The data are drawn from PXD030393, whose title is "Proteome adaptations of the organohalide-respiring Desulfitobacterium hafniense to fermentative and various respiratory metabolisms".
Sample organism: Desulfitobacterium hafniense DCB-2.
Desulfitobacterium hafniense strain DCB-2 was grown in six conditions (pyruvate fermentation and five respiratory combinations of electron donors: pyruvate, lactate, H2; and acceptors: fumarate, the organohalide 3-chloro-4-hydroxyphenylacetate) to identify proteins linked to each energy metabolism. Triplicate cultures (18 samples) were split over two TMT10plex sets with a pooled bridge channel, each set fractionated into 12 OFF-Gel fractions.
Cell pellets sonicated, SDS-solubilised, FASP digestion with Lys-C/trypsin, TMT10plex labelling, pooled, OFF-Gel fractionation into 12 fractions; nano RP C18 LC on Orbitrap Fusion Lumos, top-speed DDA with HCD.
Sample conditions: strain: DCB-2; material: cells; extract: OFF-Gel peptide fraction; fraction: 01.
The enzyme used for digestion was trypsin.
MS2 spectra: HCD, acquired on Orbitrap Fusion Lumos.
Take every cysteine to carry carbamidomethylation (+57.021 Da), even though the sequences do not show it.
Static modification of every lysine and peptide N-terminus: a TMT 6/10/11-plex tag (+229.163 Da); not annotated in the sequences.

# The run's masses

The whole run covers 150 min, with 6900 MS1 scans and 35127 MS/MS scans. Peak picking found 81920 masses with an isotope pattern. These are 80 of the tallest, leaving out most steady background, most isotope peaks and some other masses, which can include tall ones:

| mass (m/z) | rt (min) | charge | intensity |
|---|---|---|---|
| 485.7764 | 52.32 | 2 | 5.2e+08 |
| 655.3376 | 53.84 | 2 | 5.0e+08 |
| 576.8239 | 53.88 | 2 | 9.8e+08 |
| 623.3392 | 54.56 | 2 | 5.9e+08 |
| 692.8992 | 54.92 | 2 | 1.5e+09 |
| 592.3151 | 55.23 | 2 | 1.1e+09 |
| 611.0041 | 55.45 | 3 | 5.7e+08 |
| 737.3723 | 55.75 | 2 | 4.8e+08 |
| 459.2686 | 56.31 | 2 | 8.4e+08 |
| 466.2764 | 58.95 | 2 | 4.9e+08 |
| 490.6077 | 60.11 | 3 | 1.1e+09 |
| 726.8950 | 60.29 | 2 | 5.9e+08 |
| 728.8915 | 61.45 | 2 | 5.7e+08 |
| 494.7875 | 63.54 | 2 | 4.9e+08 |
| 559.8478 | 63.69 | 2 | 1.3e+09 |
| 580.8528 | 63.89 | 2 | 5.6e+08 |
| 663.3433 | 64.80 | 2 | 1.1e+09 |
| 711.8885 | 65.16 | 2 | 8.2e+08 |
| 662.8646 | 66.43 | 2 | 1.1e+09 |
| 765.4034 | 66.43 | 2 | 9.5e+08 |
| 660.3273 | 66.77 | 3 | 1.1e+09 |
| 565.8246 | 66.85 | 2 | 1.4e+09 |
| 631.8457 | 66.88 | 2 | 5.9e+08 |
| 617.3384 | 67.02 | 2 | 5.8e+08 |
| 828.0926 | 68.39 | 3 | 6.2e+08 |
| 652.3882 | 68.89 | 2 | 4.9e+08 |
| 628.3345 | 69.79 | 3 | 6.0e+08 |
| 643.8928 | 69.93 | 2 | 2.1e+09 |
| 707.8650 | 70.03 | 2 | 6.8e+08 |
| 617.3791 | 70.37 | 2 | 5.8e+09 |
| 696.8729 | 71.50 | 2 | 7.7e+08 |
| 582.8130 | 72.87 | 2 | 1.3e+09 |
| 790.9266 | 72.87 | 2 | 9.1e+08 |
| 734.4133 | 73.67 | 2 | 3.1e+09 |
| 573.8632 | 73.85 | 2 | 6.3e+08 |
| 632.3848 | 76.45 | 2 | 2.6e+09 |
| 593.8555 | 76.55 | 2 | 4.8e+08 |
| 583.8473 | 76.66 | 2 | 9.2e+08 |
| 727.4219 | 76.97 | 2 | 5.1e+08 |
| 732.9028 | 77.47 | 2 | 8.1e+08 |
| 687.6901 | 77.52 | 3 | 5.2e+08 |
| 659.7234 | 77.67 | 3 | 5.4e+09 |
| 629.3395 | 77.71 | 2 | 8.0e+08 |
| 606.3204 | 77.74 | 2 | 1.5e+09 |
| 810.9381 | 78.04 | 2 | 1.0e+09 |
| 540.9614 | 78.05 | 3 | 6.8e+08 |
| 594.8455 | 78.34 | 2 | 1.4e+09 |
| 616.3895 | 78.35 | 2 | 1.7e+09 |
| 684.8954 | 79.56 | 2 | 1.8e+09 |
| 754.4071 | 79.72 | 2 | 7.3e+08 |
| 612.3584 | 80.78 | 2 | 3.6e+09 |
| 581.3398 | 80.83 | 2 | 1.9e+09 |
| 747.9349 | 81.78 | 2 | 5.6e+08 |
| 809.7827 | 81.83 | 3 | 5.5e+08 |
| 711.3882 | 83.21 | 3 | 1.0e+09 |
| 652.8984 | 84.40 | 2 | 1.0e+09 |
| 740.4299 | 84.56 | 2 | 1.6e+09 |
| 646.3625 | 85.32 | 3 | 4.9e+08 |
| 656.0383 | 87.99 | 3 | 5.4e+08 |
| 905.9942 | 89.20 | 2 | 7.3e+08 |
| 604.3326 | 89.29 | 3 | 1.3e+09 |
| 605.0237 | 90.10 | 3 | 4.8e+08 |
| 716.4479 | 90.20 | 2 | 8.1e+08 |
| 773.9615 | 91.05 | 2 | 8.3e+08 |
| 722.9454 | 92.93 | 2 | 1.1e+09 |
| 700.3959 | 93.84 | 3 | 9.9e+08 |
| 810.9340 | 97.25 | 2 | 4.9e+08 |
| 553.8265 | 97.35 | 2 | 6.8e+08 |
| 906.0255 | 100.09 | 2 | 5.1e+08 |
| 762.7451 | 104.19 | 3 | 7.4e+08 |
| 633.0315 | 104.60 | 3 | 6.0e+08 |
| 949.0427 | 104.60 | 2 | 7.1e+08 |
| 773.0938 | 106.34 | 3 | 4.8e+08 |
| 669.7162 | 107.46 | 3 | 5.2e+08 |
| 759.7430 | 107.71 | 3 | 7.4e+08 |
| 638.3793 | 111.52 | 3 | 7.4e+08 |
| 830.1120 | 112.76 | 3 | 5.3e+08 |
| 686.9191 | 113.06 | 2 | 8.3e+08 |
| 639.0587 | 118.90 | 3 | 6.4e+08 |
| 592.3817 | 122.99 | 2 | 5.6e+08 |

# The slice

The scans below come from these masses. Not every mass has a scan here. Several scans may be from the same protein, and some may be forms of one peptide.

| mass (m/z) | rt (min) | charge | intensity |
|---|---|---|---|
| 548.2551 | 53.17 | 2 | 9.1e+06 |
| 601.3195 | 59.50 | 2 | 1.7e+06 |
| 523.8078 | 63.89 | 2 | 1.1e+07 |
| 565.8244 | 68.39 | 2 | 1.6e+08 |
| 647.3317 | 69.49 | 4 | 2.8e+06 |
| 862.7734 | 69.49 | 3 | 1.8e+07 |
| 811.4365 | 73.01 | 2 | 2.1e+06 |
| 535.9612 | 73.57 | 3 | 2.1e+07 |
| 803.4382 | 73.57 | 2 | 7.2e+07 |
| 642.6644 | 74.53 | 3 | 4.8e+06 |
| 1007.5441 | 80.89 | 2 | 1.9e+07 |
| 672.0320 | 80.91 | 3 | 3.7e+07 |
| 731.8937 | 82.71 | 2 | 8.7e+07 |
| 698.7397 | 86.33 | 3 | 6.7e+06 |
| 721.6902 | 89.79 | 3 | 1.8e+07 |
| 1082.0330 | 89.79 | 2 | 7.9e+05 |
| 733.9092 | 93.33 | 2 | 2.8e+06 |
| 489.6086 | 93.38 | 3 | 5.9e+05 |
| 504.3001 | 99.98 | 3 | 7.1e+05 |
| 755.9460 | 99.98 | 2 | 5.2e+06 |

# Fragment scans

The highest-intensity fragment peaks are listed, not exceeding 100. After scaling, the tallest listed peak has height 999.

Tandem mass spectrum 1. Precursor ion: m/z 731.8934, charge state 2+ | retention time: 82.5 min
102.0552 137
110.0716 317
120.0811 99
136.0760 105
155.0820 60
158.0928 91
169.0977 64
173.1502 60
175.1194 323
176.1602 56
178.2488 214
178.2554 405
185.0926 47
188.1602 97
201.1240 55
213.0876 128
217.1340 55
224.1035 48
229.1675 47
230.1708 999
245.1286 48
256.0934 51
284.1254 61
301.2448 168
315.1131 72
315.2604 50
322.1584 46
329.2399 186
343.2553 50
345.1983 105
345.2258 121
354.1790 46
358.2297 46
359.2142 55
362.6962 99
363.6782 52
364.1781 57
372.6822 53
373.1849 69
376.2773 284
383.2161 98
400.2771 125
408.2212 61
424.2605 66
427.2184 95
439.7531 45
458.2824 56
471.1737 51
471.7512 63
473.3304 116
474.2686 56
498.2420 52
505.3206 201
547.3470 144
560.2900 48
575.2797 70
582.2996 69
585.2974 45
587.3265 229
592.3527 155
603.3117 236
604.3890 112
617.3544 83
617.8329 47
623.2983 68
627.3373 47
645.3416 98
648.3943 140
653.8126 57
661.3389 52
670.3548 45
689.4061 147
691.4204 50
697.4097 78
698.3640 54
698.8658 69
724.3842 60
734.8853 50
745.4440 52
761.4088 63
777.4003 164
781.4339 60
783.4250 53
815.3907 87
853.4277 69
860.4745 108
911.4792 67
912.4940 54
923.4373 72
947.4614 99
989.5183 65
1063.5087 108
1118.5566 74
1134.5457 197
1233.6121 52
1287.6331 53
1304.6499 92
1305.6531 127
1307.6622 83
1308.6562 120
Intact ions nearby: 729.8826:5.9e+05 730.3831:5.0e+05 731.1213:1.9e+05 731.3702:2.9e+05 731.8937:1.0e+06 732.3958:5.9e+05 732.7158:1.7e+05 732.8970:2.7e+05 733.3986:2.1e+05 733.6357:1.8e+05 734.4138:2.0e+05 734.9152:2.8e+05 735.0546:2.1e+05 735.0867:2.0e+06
Likeliest peptide: VAFTPDEEIGR
P(correct): 0.99
Not ruled out: nothing close
Protein: Peptidase T (pepT, B8G1J0)
Annotation:
102.0552,Imm-E
120.0811,Imm-F
158.0928,y1-NH3
175.1194,y1
230.1708,intact tag
301.2448,a1
329.2399,b1
345.2258,y3
400.2771,b2
471.1737,PDEE internal
474.2686,y4
547.3470,b3
585.2974,y5-H2O
603.3117,y5
648.3943,b4
745.4440,b5
815.3907,y7
860.4745,b6
989.5183,b7
1063.5087,y9
1118.5566,b8
1134.5457,y10

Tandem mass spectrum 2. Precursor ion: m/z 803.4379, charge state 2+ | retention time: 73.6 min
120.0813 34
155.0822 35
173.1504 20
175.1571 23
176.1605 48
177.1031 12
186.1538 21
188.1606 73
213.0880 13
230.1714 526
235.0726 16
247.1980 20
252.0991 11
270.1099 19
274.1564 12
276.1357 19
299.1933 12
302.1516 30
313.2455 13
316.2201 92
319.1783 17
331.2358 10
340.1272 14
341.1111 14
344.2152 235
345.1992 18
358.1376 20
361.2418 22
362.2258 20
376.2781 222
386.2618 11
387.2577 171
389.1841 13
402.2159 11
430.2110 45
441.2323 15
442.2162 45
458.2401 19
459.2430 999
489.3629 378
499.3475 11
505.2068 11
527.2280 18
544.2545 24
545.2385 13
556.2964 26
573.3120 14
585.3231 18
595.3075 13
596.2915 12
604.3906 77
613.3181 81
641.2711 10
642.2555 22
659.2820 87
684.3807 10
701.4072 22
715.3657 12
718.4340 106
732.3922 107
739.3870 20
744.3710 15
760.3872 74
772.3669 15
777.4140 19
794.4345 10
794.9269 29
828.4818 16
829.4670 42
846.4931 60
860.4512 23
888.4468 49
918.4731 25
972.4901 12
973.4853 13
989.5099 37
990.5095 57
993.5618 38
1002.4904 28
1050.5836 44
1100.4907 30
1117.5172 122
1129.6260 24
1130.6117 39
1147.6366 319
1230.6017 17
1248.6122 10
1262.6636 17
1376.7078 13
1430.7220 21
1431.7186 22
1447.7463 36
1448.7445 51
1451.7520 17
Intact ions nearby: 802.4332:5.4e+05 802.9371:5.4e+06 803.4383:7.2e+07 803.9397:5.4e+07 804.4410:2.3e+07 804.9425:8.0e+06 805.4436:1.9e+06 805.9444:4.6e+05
Likeliest peptide: NDPGFQNDLK
P(correct): 0.99
Not ruled out: nothing close
Protein: Tryptophan synthase beta chain (trpB, B8FVH6)
Annotation:
120.0813,Imm-F
155.0822,PG internal
213.0880,DP internal
230.1714,intact tag
270.1099,DPG internal
276.1357,FQ internal
302.1516,PGF internal
316.2201,a1
344.2152,b1
358.1376,QND internal
376.2781,y1
430.2110,PGFQ internal
441.2323,b2-H2O
442.2162,b2-NH3
459.2430,b2
489.3629,y2
505.2068,FQND internal
544.2545,PGFQN internal
556.2964,b3
585.3231,a4
595.3075,b4-H2O
596.2915,b4-NH3
604.3906,y3
613.3181,b4
659.2820,PGFQND internal
701.4072,y4-NH3
718.4340,y4
732.3922,a5
760.3872,b5
794.4345,prec-H2O++
794.9269,prec-NH3++
828.4818,y5-H2O
829.4670,y5-NH3
846.4931,y5
860.4512,a6
888.4468,b6
993.5618,y6
1002.4904,b7
1050.5836,y7
1100.4907,b8-NH3
1117.5172,b8
1129.6260,y8-H2O
1130.6117,y8-NH3
1147.6366,y8
1230.6017,b9
1262.6636,y9

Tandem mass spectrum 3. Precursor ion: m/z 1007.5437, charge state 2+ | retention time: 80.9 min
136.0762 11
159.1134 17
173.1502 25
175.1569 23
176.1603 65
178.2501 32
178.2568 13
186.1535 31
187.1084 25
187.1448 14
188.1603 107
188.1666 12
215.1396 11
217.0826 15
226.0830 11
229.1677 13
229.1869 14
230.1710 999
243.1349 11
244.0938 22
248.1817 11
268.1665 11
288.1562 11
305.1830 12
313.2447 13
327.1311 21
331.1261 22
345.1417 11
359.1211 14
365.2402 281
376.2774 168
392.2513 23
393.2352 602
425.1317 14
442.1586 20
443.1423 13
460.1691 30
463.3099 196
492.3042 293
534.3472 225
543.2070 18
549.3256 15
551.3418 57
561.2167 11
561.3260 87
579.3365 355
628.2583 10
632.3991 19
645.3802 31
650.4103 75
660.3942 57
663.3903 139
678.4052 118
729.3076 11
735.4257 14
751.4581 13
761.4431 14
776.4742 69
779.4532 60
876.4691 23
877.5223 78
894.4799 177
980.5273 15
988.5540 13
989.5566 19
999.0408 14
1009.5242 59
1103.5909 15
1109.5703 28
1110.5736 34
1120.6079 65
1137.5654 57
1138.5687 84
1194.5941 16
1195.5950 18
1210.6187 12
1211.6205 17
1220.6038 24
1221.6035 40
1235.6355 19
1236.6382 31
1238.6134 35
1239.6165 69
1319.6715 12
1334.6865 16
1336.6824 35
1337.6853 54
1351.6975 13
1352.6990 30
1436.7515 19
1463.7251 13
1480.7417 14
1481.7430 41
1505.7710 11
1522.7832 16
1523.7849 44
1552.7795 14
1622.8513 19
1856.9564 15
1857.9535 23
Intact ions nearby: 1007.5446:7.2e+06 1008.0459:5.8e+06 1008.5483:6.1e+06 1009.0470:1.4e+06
Likeliest peptide: YVSVTDNETLEASK
P(correct): 0.99
Not ruled out: nothing close
Protein: Tryptophan synthase beta chain (trpB, B8FVH6)
Annotation:
136.0762,Imm-Y
159.1134,VS-CO internal
187.1084,VS internal
187.1448,TL-CO internal
215.1396,TL internal
217.0826,TD internal
226.0830,NE-H2O internal
230.1710,intact tag
243.1349,LE internal
244.0938,NE internal
288.1562,SVT internal
327.1311,NET-H2O internal
331.1261,TDN internal
345.1417,NET internal
359.1211,DNE internal
365.2402,a1
376.2774,y1
393.2352,b1
460.1691,TDNE internal
463.3099,y2
492.3042,b2
534.3472,y3
551.3418,a3
561.3260,b3-H2O
579.3365,b3
645.3802,y4-H2O
650.4103,a4
660.3942,b4-H2O
663.3903,y4
678.4052,b4
751.4581,a5
761.4431,b5-H2O
776.4742,y5
779.4532,b5
876.4691,b6-H2O
877.5223,y6
894.4799,b6
988.5540,y7-H2O
1103.5909,y8-NH3
1109.5703,a8
1110.5736,a8 isotope
1120.6079,y8
1137.5654,b8
1210.6187,a9
1211.6205,a9 isotope
1220.6038,b9-H2O
1235.6355,y9
1238.6134,b9
1336.6824,y10
1337.6853,y10 isotope
1351.6975,b10
1463.7251,b11-NH3
1480.7417,b11
1505.7710,y12-NH3
1522.7832,y12

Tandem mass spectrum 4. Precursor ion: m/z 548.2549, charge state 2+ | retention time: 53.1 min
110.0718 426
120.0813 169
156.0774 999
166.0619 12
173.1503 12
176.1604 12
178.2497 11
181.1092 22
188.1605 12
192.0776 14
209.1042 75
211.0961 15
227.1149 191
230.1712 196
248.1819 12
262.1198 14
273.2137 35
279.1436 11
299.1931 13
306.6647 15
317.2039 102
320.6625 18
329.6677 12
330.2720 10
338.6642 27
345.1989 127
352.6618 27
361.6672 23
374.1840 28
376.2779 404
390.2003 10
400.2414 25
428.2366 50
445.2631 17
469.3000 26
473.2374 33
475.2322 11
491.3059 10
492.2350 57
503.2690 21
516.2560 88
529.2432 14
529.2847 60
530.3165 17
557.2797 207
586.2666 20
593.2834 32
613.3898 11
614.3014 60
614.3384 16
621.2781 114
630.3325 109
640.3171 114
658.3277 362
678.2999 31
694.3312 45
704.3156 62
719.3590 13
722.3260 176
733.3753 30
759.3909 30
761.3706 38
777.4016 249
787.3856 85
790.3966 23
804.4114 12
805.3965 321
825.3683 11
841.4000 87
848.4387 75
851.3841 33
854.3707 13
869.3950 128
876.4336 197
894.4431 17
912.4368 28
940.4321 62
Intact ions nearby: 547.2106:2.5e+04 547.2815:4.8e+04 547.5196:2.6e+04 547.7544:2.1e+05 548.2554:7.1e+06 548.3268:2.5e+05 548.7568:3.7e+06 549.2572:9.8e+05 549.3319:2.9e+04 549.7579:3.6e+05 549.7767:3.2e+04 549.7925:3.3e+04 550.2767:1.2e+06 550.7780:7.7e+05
Likeliest peptide: DM[+15.9949]ETFAH
P(correct): 0.99
Not ruled out: nothing close
Protein: Tryptophan synthase beta chain (trpB, B8FVH6)
Annotation:
110.0718,Imm-H
120.0813,Imm-F
156.0774,y1
209.1042,y2-H2O
227.1149,y2
230.1712,intact tag
317.2039,a1
345.1989,b1
374.1840,y3
428.2366,b2-CH4SO
475.2322,y4
492.2350,b2
516.2560,prec-CH4SO++
557.2797,b3-CH4SO
586.2666,y5-H2O
593.2834,a3
621.2781,b3
658.3277,b4-CH4SO
694.3312,a4
704.3156,b4-H2O
722.3260,b4
805.3965,b5-CH4SO
841.4000,a5
851.3841,b5-H2O
869.3950,b5
876.4336,b6-CH4SO
912.4368,a6
940.4321,b6

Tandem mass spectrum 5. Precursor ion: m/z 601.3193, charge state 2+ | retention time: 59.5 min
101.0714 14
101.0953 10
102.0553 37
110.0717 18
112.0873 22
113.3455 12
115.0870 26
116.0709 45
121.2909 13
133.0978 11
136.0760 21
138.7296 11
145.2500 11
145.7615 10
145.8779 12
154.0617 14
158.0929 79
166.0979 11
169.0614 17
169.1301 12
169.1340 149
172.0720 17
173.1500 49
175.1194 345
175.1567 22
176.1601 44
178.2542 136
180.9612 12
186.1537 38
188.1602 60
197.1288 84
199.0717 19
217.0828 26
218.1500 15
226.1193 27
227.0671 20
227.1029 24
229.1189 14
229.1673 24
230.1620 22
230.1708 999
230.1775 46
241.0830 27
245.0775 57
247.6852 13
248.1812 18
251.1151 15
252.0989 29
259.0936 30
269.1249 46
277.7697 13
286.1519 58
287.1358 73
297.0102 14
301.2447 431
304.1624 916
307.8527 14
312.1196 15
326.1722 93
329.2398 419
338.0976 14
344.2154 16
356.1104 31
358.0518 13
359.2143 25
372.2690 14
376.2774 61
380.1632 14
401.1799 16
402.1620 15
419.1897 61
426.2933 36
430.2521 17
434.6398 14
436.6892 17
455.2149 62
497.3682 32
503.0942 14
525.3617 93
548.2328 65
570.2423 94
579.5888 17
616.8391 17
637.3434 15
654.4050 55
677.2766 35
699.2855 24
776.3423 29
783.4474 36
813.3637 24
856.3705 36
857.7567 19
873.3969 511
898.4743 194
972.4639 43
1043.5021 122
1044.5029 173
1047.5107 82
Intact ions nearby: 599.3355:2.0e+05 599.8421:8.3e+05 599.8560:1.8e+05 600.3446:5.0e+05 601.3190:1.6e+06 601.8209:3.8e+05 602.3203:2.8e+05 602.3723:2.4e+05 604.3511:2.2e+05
Likeliest peptide: VPVEEDER
P(correct): 0.99
Not ruled out: nothing close
Protein: FAD dependent oxidoreductase (Dhaf_0834, B8FX11)
Annotation:
102.0553,Imm-E
112.0873,Imm-R-NH3
158.0929,y1-NH3
169.1340,PV-CO internal
175.1194,y1
197.1288,PV internal
217.0828,ED-CO internal
227.0671,ED-H2O internal
229.1189,VE internal
230.1708,intact tag
241.0830,EE-H2O internal
245.0775,ED internal
259.0936,EE internal
286.1519,y2-H2O
287.1358,y2-NH3
301.2447,a1
304.1624,y2
326.1722,PVE internal
329.2398,b1
380.1632,y6-NH3++
401.1799,y3-H2O
402.1620,y3-NH3
419.1897,y3
426.2933,b2
455.2149,PVEE internal
497.3682,a3
525.3617,b3
548.2328,y4
570.2423,PVEED internal
654.4050,b4
677.2766,y5
699.2855,PVEEDE internal
776.3423,y6
783.4474,b5
856.3705,y7-NH3
873.3969,y7
898.4743,b6

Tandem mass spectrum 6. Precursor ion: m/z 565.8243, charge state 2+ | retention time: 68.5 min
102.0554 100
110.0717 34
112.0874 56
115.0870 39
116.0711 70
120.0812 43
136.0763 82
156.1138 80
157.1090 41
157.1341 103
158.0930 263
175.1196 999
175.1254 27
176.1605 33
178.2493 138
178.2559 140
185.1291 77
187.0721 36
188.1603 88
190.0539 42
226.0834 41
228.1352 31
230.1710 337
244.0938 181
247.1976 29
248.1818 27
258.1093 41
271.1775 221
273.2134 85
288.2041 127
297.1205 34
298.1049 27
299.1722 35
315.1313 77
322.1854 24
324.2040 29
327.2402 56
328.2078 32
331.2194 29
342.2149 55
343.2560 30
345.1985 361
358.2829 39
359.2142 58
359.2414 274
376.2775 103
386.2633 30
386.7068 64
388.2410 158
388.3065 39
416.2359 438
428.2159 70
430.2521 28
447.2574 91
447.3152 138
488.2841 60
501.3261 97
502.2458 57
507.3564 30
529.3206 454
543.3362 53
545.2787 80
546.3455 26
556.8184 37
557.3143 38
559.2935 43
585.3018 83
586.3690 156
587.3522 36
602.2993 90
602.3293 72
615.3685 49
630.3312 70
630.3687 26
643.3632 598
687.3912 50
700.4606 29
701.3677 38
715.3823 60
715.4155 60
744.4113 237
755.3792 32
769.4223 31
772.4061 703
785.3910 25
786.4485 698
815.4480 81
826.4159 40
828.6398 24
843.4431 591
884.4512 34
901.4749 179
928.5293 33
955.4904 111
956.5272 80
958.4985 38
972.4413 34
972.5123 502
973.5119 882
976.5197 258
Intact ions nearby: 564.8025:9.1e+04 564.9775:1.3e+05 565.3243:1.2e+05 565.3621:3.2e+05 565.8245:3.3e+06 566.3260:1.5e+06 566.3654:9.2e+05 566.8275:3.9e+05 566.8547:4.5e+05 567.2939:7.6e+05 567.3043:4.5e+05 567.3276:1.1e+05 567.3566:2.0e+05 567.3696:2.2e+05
Likeliest peptide: DAINEALR
P(correct): 0.99
Not ruled out: nothing close
Protein: Tryptophan synthase beta chain (trpB, B8FVH6)
Annotation:
102.0554,Imm-E
112.0874,Imm-R-NH3
157.1090,y1-H2O
157.1341,AI-CO internal
158.0930,y1-NH3
175.1196,y1
185.1291,AI internal
226.0834,NE-H2O internal
228.1352,IN internal
230.1710,intact tag
244.0938,NE internal
271.1775,y2-NH3
288.2041,y2
297.1205,NEA-H2O internal
299.1722,AIN internal
315.1313,NEA internal
342.2149,y3-NH3
345.1985,b1
359.2414,y3
388.2410,a2
416.2359,b2
428.2159,AINE internal
488.2841,y4
501.3261,a3
529.3206,b3
556.8184,prec-H2O++
557.3143,prec-NH3++
585.3018,y5-NH3
602.3293,y5
615.3685,a4
643.3632,b4
715.4155,y6
744.4113,a5
755.3792,b5-NH3
769.4223,y7-NH3
772.4061,b5
786.4485,y7
815.4480,a6
826.4159,b6-NH3
843.4431,b6
928.5293,a7
956.5272,b7

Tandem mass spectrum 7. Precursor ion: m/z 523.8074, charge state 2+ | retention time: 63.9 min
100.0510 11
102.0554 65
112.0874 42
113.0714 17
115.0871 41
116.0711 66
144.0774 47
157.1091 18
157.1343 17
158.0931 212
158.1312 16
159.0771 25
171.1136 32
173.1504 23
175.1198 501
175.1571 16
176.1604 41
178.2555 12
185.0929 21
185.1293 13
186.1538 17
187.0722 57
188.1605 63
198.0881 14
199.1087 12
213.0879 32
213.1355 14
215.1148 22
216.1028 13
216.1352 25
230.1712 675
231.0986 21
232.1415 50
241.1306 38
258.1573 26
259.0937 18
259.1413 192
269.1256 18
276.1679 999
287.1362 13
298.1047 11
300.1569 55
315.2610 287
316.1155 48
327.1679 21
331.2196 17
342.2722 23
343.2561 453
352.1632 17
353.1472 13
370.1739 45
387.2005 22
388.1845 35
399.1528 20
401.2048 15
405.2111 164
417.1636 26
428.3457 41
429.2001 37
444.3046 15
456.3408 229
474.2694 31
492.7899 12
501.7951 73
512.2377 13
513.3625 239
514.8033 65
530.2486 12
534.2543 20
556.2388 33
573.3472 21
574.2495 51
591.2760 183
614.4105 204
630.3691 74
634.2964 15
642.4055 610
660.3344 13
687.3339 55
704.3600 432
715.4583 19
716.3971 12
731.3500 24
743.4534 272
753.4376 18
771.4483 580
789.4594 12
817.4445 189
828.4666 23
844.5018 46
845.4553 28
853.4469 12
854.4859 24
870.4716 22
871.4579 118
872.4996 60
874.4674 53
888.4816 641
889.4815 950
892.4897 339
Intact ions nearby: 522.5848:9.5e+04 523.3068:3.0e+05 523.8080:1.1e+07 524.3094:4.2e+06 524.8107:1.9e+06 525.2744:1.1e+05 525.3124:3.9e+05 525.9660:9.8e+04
Likeliest peptide: IIGEETR
P(correct): 0.99
Not ruled out: nothing close
Protein: Tryptophan synthase beta chain (trpB, B8FVH6)
Annotation:
102.0554,Imm-E
112.0874,Imm-R-NH3
157.1091,y1-H2O
158.0931,y1-NH3
159.0771,GE-CO internal
171.1136,IG internal
175.1198,y1
187.0722,GE internal
213.0879,ET-H2O internal
230.1712,intact tag
231.0986,ET internal
258.1573,y2-H2O
259.0937,EE internal
259.1413,y2-NH3
276.1679,y2
287.1362,y5-H2O++
298.1047,GEE-H2O internal
300.1569,IGE internal
315.2610,a1
316.1155,GEE internal
343.2561,b1
387.2005,y3-H2O
388.1845,y3-NH3
405.2111,y3
417.1636,GEET internal
428.3457,a2
429.2001,IGEE internal
456.3408,b2
513.3625,b3
514.8033,prec-H2O++
534.2543,y4
574.2495,y5-NH3
591.2760,y5
614.4105,a4
642.4055,b4
687.3339,y6-NH3
704.3600,y6
743.4534,a5
753.4376,b5-H2O
771.4483,b5
844.5018,a6
854.4859,b6-H2O
872.4996,b6

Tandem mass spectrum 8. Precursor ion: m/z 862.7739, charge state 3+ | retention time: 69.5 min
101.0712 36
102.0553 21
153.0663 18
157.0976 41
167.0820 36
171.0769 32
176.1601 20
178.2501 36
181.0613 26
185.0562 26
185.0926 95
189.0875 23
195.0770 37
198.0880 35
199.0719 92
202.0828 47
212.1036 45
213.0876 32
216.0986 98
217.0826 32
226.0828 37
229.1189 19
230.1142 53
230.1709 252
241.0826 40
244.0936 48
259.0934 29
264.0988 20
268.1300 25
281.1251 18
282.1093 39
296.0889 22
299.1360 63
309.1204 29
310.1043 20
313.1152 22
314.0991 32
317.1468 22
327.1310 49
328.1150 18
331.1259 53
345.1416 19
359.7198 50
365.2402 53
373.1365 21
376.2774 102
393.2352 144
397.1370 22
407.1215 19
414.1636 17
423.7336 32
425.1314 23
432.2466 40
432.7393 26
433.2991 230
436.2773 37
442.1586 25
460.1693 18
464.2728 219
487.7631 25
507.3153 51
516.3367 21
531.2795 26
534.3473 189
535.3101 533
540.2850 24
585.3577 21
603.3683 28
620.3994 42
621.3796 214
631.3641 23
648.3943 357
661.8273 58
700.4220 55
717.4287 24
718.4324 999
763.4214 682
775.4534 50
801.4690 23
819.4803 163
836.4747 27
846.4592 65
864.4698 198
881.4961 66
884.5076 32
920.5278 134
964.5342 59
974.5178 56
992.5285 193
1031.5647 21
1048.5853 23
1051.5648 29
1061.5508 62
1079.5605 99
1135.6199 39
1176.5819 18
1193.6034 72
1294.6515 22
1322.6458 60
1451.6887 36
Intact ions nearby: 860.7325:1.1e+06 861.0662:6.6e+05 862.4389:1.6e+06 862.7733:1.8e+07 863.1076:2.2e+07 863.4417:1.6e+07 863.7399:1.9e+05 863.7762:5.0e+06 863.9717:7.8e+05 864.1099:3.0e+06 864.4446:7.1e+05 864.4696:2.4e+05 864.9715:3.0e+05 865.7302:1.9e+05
Likeliest peptide: YAAIDTQSNEESQTTPSTGK
P(correct): 0.99
Not ruled out: nothing close
Protein: Peptidase T (pepT, B8G1J0)
Annotation:
101.0712,Imm-Q
102.0553,Imm-E
157.0976,PS-CO internal
167.0820,PS-H2O internal
171.0769,ST-H2O internal
185.0926,PS internal
189.0875,ST internal
198.0880,QS-H2O internal
199.0719,DT-H2O internal
202.0828,SN internal
212.1036,TQ-H2O internal
216.0986,QS internal
217.0826,DT internal
226.0828,NE-H2O internal
229.1189,ID internal
230.1142,TQ internal
230.1709,intact tag
241.0826,EE-H2O internal
244.0936,NE internal
259.0934,EE internal
299.1360,TQS-H2O internal
313.1152,SNE-H2O internal
317.1468,TQS internal
327.1310,DTQ-H2O internal
331.1259,SNE internal
345.1416,DTQ internal
359.7198,y5++
365.2402,a1
373.1365,NEE internal
376.2774,y1
393.2352,b1
433.2991,y2
436.2773,a2
460.1693,SNEE internal
464.2728,b2
507.3153,a3
516.3367,y3-H2O
534.3473,y3
535.3101,b3
603.3683,y4-H2O
620.3994,a4
621.3796,y4
648.3943,b4
700.4220,y5-H2O
718.4324,y5
763.4214,b5
801.4690,y6-H2O
819.4803,y6
836.4747,a6
846.4592,b6-H2O
864.4698,b6
920.5278,y7
964.5342,a7
974.5178,b7-H2O
992.5285,b7
1031.5647,y8-NH3
1048.5853,y8
1051.5648,a8
1061.5508,b8-H2O
1079.5605,b8
1135.6199,y9
1176.5819,b9-NH3
1193.6034,b9
1294.6515,a10
1322.6458,b10
1451.6887,b11

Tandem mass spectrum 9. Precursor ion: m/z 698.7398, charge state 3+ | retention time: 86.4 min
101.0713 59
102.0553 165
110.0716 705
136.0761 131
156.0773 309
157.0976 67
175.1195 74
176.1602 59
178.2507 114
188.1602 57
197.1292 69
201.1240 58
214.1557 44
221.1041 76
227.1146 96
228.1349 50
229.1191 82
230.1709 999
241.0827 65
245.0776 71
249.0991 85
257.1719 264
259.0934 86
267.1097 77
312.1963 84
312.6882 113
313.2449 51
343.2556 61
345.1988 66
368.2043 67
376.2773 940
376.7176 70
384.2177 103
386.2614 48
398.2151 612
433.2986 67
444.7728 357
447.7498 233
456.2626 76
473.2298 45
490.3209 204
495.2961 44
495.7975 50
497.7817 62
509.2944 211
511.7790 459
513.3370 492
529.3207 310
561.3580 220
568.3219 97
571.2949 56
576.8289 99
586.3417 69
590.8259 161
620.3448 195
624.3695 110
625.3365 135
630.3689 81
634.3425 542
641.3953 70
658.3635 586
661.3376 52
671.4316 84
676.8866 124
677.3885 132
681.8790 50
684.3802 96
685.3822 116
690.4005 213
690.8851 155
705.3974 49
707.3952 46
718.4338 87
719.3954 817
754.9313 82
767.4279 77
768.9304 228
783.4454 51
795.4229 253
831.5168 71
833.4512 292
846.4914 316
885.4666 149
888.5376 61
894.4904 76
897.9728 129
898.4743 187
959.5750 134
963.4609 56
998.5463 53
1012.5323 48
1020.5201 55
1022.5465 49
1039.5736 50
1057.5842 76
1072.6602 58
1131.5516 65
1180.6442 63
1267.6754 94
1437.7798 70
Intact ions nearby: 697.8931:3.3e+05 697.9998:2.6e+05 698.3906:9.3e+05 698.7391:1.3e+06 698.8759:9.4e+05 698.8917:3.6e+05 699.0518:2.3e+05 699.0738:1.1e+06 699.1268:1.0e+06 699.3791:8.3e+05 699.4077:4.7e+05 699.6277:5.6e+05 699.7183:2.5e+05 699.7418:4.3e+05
Likeliest peptide: LADEHVQLIGVEAGGK
P(correct): 0.99
Not ruled out: nothing close
Protein: Tryptophan synthase beta chain (trpB, B8FVH6)
Annotation:
101.0713,Imm-Q
102.0553,Imm-E
110.0716,Imm-H
230.1709,intact tag
343.2556,b1
376.2773,y1
398.2151,b5++
433.2986,y2
447.7498,b6++
490.3209,y3
511.7790,b7++
529.3207,b3
561.3580,y4
568.3219,b8++
630.3689,a4
641.3953,y11-H2O++
658.3635,b4
690.4005,y5
767.4279,b12++
783.4454,y13++
795.4229,b5
846.4914,y7
894.4904,b6
959.5750,y8
1022.5465,b7
1072.6602,y9

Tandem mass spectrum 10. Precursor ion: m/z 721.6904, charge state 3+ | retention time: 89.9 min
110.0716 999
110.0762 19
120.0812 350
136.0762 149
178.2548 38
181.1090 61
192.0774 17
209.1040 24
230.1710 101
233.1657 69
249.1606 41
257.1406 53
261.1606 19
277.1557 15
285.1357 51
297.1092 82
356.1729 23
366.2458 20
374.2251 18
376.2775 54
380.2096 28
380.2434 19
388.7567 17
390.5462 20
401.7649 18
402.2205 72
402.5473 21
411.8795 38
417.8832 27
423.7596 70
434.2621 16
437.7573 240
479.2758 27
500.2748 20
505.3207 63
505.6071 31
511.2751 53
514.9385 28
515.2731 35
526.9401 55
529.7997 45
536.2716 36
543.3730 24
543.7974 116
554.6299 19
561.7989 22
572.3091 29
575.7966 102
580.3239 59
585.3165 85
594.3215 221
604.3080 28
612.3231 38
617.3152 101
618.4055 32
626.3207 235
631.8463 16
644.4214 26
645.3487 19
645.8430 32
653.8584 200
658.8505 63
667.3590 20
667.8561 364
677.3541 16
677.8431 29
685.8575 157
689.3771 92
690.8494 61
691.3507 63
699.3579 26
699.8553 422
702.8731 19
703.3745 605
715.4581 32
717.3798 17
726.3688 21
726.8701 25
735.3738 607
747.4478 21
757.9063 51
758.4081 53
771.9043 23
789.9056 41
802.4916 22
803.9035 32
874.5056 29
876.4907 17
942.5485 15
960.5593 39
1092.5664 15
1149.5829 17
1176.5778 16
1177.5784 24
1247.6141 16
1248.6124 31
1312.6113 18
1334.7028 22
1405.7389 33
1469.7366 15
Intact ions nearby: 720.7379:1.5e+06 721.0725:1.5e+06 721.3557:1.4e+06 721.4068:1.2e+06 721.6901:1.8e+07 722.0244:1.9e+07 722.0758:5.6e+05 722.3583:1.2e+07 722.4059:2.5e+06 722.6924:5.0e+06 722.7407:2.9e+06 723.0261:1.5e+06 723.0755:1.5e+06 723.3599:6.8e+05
Likeliest peptide: GDKDM[+15.9949]ETFAHFIYD
P(correct): 0.99
Not ruled out: nothing close
Protein: Tryptophan synthase beta chain (trpB, B8FVH6)
Annotation:
110.0716,Imm-H
120.0812,Imm-F
136.0762,Imm-Y
181.1090,AH-CO internal
209.1040,AH internal
230.1710,intact tag
233.1657,FI-CO internal
249.1606,IY-CO internal
257.1406,HF-CO internal
261.1606,FI internal
277.1557,IY internal
285.1357,HF internal
297.1092,y2
356.1729,FAH internal
374.2251,a2
380.2434,b3++
402.2205,b2
437.7573,b4++
511.2751,b5++
575.7966,b6++
617.3152,b7-H2O++
626.3207,b7++
690.8494,b8-H2O++
691.3507,b8-H2O++ isotope
699.8553,b8++
726.3688,b9-H2O++
726.8701,b9-H2O++ isotope
735.3738,b9++
803.9035,b10++
874.5056,b4
1334.7028,b8-CH4SO
1405.7389,b9-CH4SO
1469.7366,b9

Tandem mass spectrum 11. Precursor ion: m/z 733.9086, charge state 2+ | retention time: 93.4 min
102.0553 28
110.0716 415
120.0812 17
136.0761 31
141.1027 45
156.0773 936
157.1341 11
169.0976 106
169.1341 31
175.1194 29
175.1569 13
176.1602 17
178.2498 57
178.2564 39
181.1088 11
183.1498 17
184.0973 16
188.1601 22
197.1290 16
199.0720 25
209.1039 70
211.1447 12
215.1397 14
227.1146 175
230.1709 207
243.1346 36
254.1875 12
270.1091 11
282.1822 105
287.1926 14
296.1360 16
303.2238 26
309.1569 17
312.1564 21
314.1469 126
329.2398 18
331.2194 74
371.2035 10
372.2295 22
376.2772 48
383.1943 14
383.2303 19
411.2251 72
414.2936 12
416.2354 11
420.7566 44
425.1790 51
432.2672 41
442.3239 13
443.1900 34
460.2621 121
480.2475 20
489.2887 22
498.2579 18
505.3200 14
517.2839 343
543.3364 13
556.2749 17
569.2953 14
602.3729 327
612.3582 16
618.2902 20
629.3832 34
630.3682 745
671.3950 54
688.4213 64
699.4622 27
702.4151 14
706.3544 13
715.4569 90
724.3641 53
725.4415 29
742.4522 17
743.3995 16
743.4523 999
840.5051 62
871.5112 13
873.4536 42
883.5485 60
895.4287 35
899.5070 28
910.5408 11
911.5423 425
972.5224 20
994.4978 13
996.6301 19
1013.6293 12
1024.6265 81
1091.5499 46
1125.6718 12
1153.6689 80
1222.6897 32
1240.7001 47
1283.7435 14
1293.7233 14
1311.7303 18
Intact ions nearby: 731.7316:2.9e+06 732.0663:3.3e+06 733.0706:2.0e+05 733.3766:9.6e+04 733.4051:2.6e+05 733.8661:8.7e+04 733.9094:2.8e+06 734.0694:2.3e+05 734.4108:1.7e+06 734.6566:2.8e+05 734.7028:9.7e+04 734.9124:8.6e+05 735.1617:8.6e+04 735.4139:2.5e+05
Likeliest peptide: TEGILPALESAH
P(correct): 0.99
Not ruled out: nothing close
Protein: Tryptophan synthase beta chain (trpB, B8FVH6)
Annotation:
102.0553,Imm-E
110.0716,Imm-H
141.1027,PA-CO internal
156.0773,y1
169.0976,PA internal
183.1498,LP-CO internal
209.1039,y2-H2O
211.1447,LP internal
215.1397,LE-CO internal
227.1146,y2
230.1709,intact tag
243.1346,LE internal
282.1822,LPA internal
296.1360,y3-H2O
303.2238,a1
314.1469,y3
331.2194,b1
411.2251,PALE internal
425.1790,y4-H2O
432.2672,a2
443.1900,y4
460.2621,b2
489.2887,a3
498.2579,PALES internal
517.2839,b3
556.2749,y5
569.2953,PALESA internal
602.3729,a4
612.3582,b4-H2O
630.3682,b4
706.3544,y7-H2O
715.4569,a5
724.3641,y7
725.4415,b5-H2O
743.4523,b5
840.5051,b6
883.5485,a7
911.5423,b7
996.6301,a8
1024.6265,b8
1125.6718,a9
1153.6689,b9
1222.6897,b10-H2O
1240.7001,b10
1283.7435,a11
1293.7233,b11-H2O
1311.7303,b11

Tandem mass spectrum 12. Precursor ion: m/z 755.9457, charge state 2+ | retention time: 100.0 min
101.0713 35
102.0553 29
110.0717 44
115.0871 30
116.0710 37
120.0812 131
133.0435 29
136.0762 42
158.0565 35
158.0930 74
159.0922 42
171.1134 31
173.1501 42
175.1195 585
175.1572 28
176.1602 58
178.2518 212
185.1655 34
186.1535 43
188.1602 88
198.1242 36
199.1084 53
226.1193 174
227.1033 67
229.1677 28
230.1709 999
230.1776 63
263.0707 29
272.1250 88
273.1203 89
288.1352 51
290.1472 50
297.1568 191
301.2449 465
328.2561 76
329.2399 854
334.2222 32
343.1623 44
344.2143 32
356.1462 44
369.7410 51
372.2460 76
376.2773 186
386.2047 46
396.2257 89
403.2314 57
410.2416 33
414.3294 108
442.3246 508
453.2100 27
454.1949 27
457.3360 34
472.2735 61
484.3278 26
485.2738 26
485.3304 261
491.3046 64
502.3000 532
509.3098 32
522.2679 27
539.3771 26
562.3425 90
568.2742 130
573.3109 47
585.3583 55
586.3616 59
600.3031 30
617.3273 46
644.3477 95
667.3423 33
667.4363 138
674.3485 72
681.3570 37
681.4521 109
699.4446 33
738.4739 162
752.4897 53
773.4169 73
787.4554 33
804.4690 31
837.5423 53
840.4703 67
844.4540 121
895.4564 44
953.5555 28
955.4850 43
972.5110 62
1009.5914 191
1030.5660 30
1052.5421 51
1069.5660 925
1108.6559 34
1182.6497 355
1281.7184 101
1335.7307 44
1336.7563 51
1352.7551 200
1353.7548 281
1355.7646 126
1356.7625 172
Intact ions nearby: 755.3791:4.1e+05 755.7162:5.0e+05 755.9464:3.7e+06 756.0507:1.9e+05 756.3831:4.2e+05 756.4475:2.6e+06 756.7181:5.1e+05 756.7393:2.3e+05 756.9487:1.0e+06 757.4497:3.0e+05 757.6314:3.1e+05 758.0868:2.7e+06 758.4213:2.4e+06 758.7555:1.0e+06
Likeliest peptide: VLPQAVGDVLDR
P(correct): 0.99
Not ruled out: nothing close
Protein: FAD dependent oxidoreductase (Dhaf_0834, B8FX11)
Annotation:
101.0713,Imm-Q
158.0930,y1-NH3
171.1134,AV internal
175.1195,y1
198.1242,PQ-CO internal
226.1193,PQ internal
230.1709,intact tag
272.1250,VGD internal
273.1203,y2-NH3
290.1472,y2
297.1568,PQA internal
301.2449,a1
329.2399,b1
343.1623,AVGD internal
386.2047,y3-NH3
396.2257,PQAV internal
403.2314,y3
410.2416,LPQA internal
414.3294,a2
442.3246,b2
485.2738,y4-NH3
502.3000,y4
539.3771,b3
568.2742,PQAVGD internal
600.3031,y5-NH3
617.3273,y5
667.4363,b4
674.3485,y6
738.4739,b5
773.4169,y7
837.5423,b6
844.4540,y8
955.4850,y9-NH3
972.5110,y9
1009.5914,b8
1052.5421,y10-NH3
1069.5660,y10
1108.6559,b9
1182.6497,y11

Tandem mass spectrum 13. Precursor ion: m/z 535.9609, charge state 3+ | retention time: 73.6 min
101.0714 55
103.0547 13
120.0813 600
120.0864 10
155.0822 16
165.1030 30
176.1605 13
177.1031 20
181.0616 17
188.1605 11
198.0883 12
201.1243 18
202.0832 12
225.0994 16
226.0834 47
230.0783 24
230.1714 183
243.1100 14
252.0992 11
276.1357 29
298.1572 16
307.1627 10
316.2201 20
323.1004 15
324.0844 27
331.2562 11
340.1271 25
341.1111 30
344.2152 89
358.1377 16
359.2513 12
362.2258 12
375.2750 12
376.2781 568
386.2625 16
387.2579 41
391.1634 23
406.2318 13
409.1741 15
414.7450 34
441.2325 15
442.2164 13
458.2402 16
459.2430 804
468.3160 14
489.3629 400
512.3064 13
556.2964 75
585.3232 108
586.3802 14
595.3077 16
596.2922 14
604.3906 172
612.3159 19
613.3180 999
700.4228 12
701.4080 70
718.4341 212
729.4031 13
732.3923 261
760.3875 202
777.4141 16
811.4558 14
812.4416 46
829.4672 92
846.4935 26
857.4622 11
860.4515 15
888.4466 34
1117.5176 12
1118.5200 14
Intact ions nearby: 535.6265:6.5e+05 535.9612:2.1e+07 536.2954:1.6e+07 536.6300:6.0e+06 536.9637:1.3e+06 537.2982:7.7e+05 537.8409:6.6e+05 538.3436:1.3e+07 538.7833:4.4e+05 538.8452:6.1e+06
The same neutral mass as scan 2, at another charge and at about the same time. Shared peaks include that scan's b5, b6, b8, y1, y2, y3, y4 and y5.
Likeliest peptide: NDPGFQNDLK
P(correct): 0.99
Not ruled out: nothing close
Protein: Tryptophan synthase beta chain (trpB, B8FVH6)
Annotation:
101.0714,Imm-Q
120.0813,Imm-F
155.0822,PG internal
202.0832,ND-CO internal
230.0783,ND internal
230.1714,intact tag
243.1100,QN internal
276.1357,FQ internal
316.2201,a1
344.2152,b1
358.1377,QND internal
359.2513,y1-NH3
376.2781,y1
414.7450,y5-H2O++
441.2325,b2-H2O
442.2164,b2-NH3
459.2430,b2
489.3629,y2
556.2964,b3
585.3232,a4
586.3802,y3-H2O
595.3077,b4-H2O
596.2922,b4-NH3
604.3906,y3
613.3180,b4
700.4228,y4-H2O
701.4080,y4-NH3
718.4341,y4
732.3923,a5
760.3875,b5
829.4672,y5-NH3
846.4935,y5
860.4515,a6
888.4466,b6
1117.5176,b8
1118.5200,b8 isotope

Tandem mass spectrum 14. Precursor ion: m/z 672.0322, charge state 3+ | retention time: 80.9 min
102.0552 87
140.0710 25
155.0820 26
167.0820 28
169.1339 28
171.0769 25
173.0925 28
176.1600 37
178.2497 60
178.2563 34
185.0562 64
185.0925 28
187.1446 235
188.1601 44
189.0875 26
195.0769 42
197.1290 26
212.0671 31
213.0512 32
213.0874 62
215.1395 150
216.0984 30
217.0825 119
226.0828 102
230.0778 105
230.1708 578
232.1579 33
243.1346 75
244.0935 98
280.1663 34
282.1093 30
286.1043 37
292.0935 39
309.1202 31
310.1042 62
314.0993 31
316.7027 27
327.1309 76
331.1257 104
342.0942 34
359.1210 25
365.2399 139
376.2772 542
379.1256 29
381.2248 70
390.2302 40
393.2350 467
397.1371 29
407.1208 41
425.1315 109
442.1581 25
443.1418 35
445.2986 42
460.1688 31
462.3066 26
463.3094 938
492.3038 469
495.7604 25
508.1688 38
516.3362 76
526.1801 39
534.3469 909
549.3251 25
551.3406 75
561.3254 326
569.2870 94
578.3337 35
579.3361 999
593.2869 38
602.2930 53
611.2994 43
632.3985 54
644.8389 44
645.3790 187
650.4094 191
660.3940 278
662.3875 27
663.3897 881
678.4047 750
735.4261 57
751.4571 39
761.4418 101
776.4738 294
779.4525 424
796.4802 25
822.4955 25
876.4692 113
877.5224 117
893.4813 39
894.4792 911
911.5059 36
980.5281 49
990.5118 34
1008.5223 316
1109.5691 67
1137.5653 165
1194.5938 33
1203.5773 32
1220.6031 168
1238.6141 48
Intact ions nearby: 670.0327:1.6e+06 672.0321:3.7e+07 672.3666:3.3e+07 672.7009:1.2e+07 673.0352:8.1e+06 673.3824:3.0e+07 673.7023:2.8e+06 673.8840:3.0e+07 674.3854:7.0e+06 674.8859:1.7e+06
Same neutral mass as scan 3, in a different charge state and at about the same time. Recurring here: scan 3's b8, b9, y1, y2, y3, y4, y5 and y6.
Likeliest peptide: YVSVTDNETLEASK
P(correct): 0.99
Not ruled out: nothing close
Protein: Tryptophan synthase beta chain (trpB, B8FVH6)
Annotation:
102.0552,Imm-E
187.1446,TL-CO internal
189.0875,TD-CO internal
197.1290,TL-H2O internal
215.1395,TL internal
216.0984,NE-CO internal
217.0825,TD internal
226.0828,NE-H2O internal
230.0778,DN internal
230.1708,intact tag
232.1579,y2++
243.1346,LE internal
244.0935,NE internal
331.1257,TDN internal
359.1210,DNE internal
365.2399,a1
376.2772,y1
393.2350,b1
445.2986,y2-H2O
460.1688,TDNE internal
463.3094,y2
492.3038,b2
516.3362,y3-H2O
534.3469,y3
551.3406,a3
561.3254,b3-H2O
579.3361,b3
645.3790,y4-H2O
650.4094,a4
660.3940,b4-H2O
663.3897,y4
678.4047,b4
751.4571,a5
761.4418,b5-H2O
776.4738,y5
779.4525,b5
876.4692,b6-H2O
877.5224,y6
894.4792,b6
980.5281,a7
990.5118,b7-H2O
1008.5223,b7
1109.5691,a8
1137.5653,b8
1220.6031,b9-H2O
1238.6141,b9

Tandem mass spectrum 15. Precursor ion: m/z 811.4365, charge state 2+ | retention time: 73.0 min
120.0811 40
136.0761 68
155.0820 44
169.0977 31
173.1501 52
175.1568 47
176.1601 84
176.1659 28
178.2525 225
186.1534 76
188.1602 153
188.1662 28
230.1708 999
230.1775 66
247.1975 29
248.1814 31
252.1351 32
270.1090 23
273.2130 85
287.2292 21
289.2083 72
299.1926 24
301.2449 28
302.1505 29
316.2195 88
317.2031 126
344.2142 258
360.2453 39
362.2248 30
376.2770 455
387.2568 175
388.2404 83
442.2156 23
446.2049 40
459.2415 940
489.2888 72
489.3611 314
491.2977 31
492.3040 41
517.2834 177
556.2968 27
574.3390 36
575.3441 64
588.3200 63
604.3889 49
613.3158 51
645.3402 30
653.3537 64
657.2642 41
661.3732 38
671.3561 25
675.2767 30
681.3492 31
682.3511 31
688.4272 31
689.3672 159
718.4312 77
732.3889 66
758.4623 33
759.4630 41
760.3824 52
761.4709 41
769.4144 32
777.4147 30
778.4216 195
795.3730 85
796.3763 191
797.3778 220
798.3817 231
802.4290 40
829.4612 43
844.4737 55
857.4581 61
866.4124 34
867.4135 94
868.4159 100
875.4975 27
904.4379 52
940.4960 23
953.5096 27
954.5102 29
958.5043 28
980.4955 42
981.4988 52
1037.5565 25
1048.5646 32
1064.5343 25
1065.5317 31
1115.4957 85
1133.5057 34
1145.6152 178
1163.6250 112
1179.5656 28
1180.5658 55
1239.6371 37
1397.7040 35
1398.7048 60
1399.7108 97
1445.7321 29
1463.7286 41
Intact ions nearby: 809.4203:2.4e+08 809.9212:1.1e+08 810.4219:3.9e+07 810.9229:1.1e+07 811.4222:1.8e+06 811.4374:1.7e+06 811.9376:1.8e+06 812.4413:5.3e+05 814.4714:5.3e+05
Likeliest peptide: no confident match

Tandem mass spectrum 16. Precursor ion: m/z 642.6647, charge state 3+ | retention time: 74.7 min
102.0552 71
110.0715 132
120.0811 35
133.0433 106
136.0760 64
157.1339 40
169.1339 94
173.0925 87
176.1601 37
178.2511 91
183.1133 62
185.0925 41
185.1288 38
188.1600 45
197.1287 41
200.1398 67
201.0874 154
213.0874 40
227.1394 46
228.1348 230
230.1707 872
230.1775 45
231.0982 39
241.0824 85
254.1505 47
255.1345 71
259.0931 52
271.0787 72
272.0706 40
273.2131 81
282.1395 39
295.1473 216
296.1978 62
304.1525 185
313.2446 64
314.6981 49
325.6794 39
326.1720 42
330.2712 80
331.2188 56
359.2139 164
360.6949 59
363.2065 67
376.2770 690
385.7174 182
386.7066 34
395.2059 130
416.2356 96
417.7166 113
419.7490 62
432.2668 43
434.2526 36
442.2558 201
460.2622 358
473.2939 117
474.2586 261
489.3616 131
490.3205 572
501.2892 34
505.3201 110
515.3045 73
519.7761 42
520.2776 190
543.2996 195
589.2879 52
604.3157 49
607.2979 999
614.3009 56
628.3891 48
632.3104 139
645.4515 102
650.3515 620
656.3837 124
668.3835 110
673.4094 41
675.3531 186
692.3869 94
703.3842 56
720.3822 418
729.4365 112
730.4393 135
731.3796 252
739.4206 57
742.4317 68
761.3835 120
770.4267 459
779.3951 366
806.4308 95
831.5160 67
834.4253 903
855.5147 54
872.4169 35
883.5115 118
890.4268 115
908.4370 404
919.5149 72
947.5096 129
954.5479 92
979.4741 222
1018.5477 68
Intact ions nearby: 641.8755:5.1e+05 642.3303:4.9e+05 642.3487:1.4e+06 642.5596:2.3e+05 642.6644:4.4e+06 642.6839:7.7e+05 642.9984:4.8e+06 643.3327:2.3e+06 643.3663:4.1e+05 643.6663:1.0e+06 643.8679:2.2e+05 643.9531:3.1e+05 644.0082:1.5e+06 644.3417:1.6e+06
Likeliest peptide: ETM[+15.9949]LNLAEECNK
P(correct): 0.99
Not ruled out: nothing close
Protein: Peptidase T (pepT, B8G1J0)
Annotation:
102.0552,Imm-E
133.0433,Imm-C(cam)
157.1339,LA-CO internal
173.0925,AE-CO internal
185.1288,LA internal
200.1398,LN-CO internal
201.0874,AE internal
228.1348,LN internal
230.1707,intact tag
231.0982,EE-CO internal
241.0824,EE-H2O internal
259.0931,EE internal
325.6794,y3++
331.2188,a1
359.2139,b1
376.2770,y1
432.2668,a2
442.2558,b2-H2O
460.2622,b2
473.2939,y2-NH3
490.3205,y2
543.2996,b3-CH4SO
589.2879,b3-H2O
607.2979,b3
650.3515,y3
656.3837,b4-CH4SO
692.3869,a4
720.3822,b4
761.3835,y4-H2O
770.4267,b5-CH4SO
779.3951,y4
806.4308,a5
834.4253,b5
883.5115,b6-CH4SO
890.4268,y5-H2O
908.4370,y5
919.5149,a6
947.5096,b6
954.5479,b7-CH4SO
979.4741,y6
1018.5477,b7

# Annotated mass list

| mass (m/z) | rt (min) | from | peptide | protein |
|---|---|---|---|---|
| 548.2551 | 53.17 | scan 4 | DM[+15.9949]ETFAH | trpB |
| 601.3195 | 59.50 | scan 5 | VPVEEDER | FAD dependent oxidoreductase (B8FX11) |
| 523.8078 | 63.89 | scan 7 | IIGEETR | trpB |
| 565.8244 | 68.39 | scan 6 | DAINEALR | trpB |
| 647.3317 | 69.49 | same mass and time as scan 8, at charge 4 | YAAIDTQSNEESQTTPSTGK | pepT |
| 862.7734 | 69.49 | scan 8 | YAAIDTQSNEESQTTPSTGK | pepT |
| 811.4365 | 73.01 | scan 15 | unassigned | - |
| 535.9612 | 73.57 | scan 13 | NDPGFQNDLK | trpB |
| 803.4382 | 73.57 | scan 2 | NDPGFQNDLK | trpB |
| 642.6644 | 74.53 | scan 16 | ETM[+15.9949]LNLAEECNK | pepT |
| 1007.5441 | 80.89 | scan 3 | YVSVTDNETLEASK | trpB |
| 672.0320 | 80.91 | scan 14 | YVSVTDNETLEASK | trpB |
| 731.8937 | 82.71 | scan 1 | VAFTPDEEIGR | pepT |
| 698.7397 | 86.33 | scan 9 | LADEHVQLIGVEAGGK | trpB |
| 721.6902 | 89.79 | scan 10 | GDKDM[+15.9949]ETFAHFIYD | trpB |
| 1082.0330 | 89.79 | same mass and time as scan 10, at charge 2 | GDKDM[+15.9949]ETFAHFIYD | trpB |
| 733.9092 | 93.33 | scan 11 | TEGILPALESAH | trpB |
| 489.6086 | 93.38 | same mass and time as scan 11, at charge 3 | TEGILPALESAH | trpB |
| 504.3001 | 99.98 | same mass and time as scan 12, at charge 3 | VLPQAVGDVLDR | FAD dependent oxidoreductase (B8FX11) |
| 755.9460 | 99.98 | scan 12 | VLPQAVGDVLDR | FAD dependent oxidoreductase (B8FX11) |

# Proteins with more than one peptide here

- Scans 1, 8 and 16: 3 peptides of Peptidase T (pepT, B8G1J0). These scans cover residues 11-30, 168-178 and 293-304 of its 410 residues.
- Scans 2, 3, 4, 6, 7, 9, 10, 11, 13 and 14: 8 peptides of Tryptophan synthase beta chain (trpB, B8FVH6). These scans cover residues 43-52, 175-182, 214-220, 252-267, 331-344, 349-360 and 386-399 of its 399 residues.
- Scans 5 and 12: 2 peptides of FAD dependent oxidoreductase (Dhaf_0834, B8FX11). These scans cover residues 10-17 and 442-453 of its 534 residues.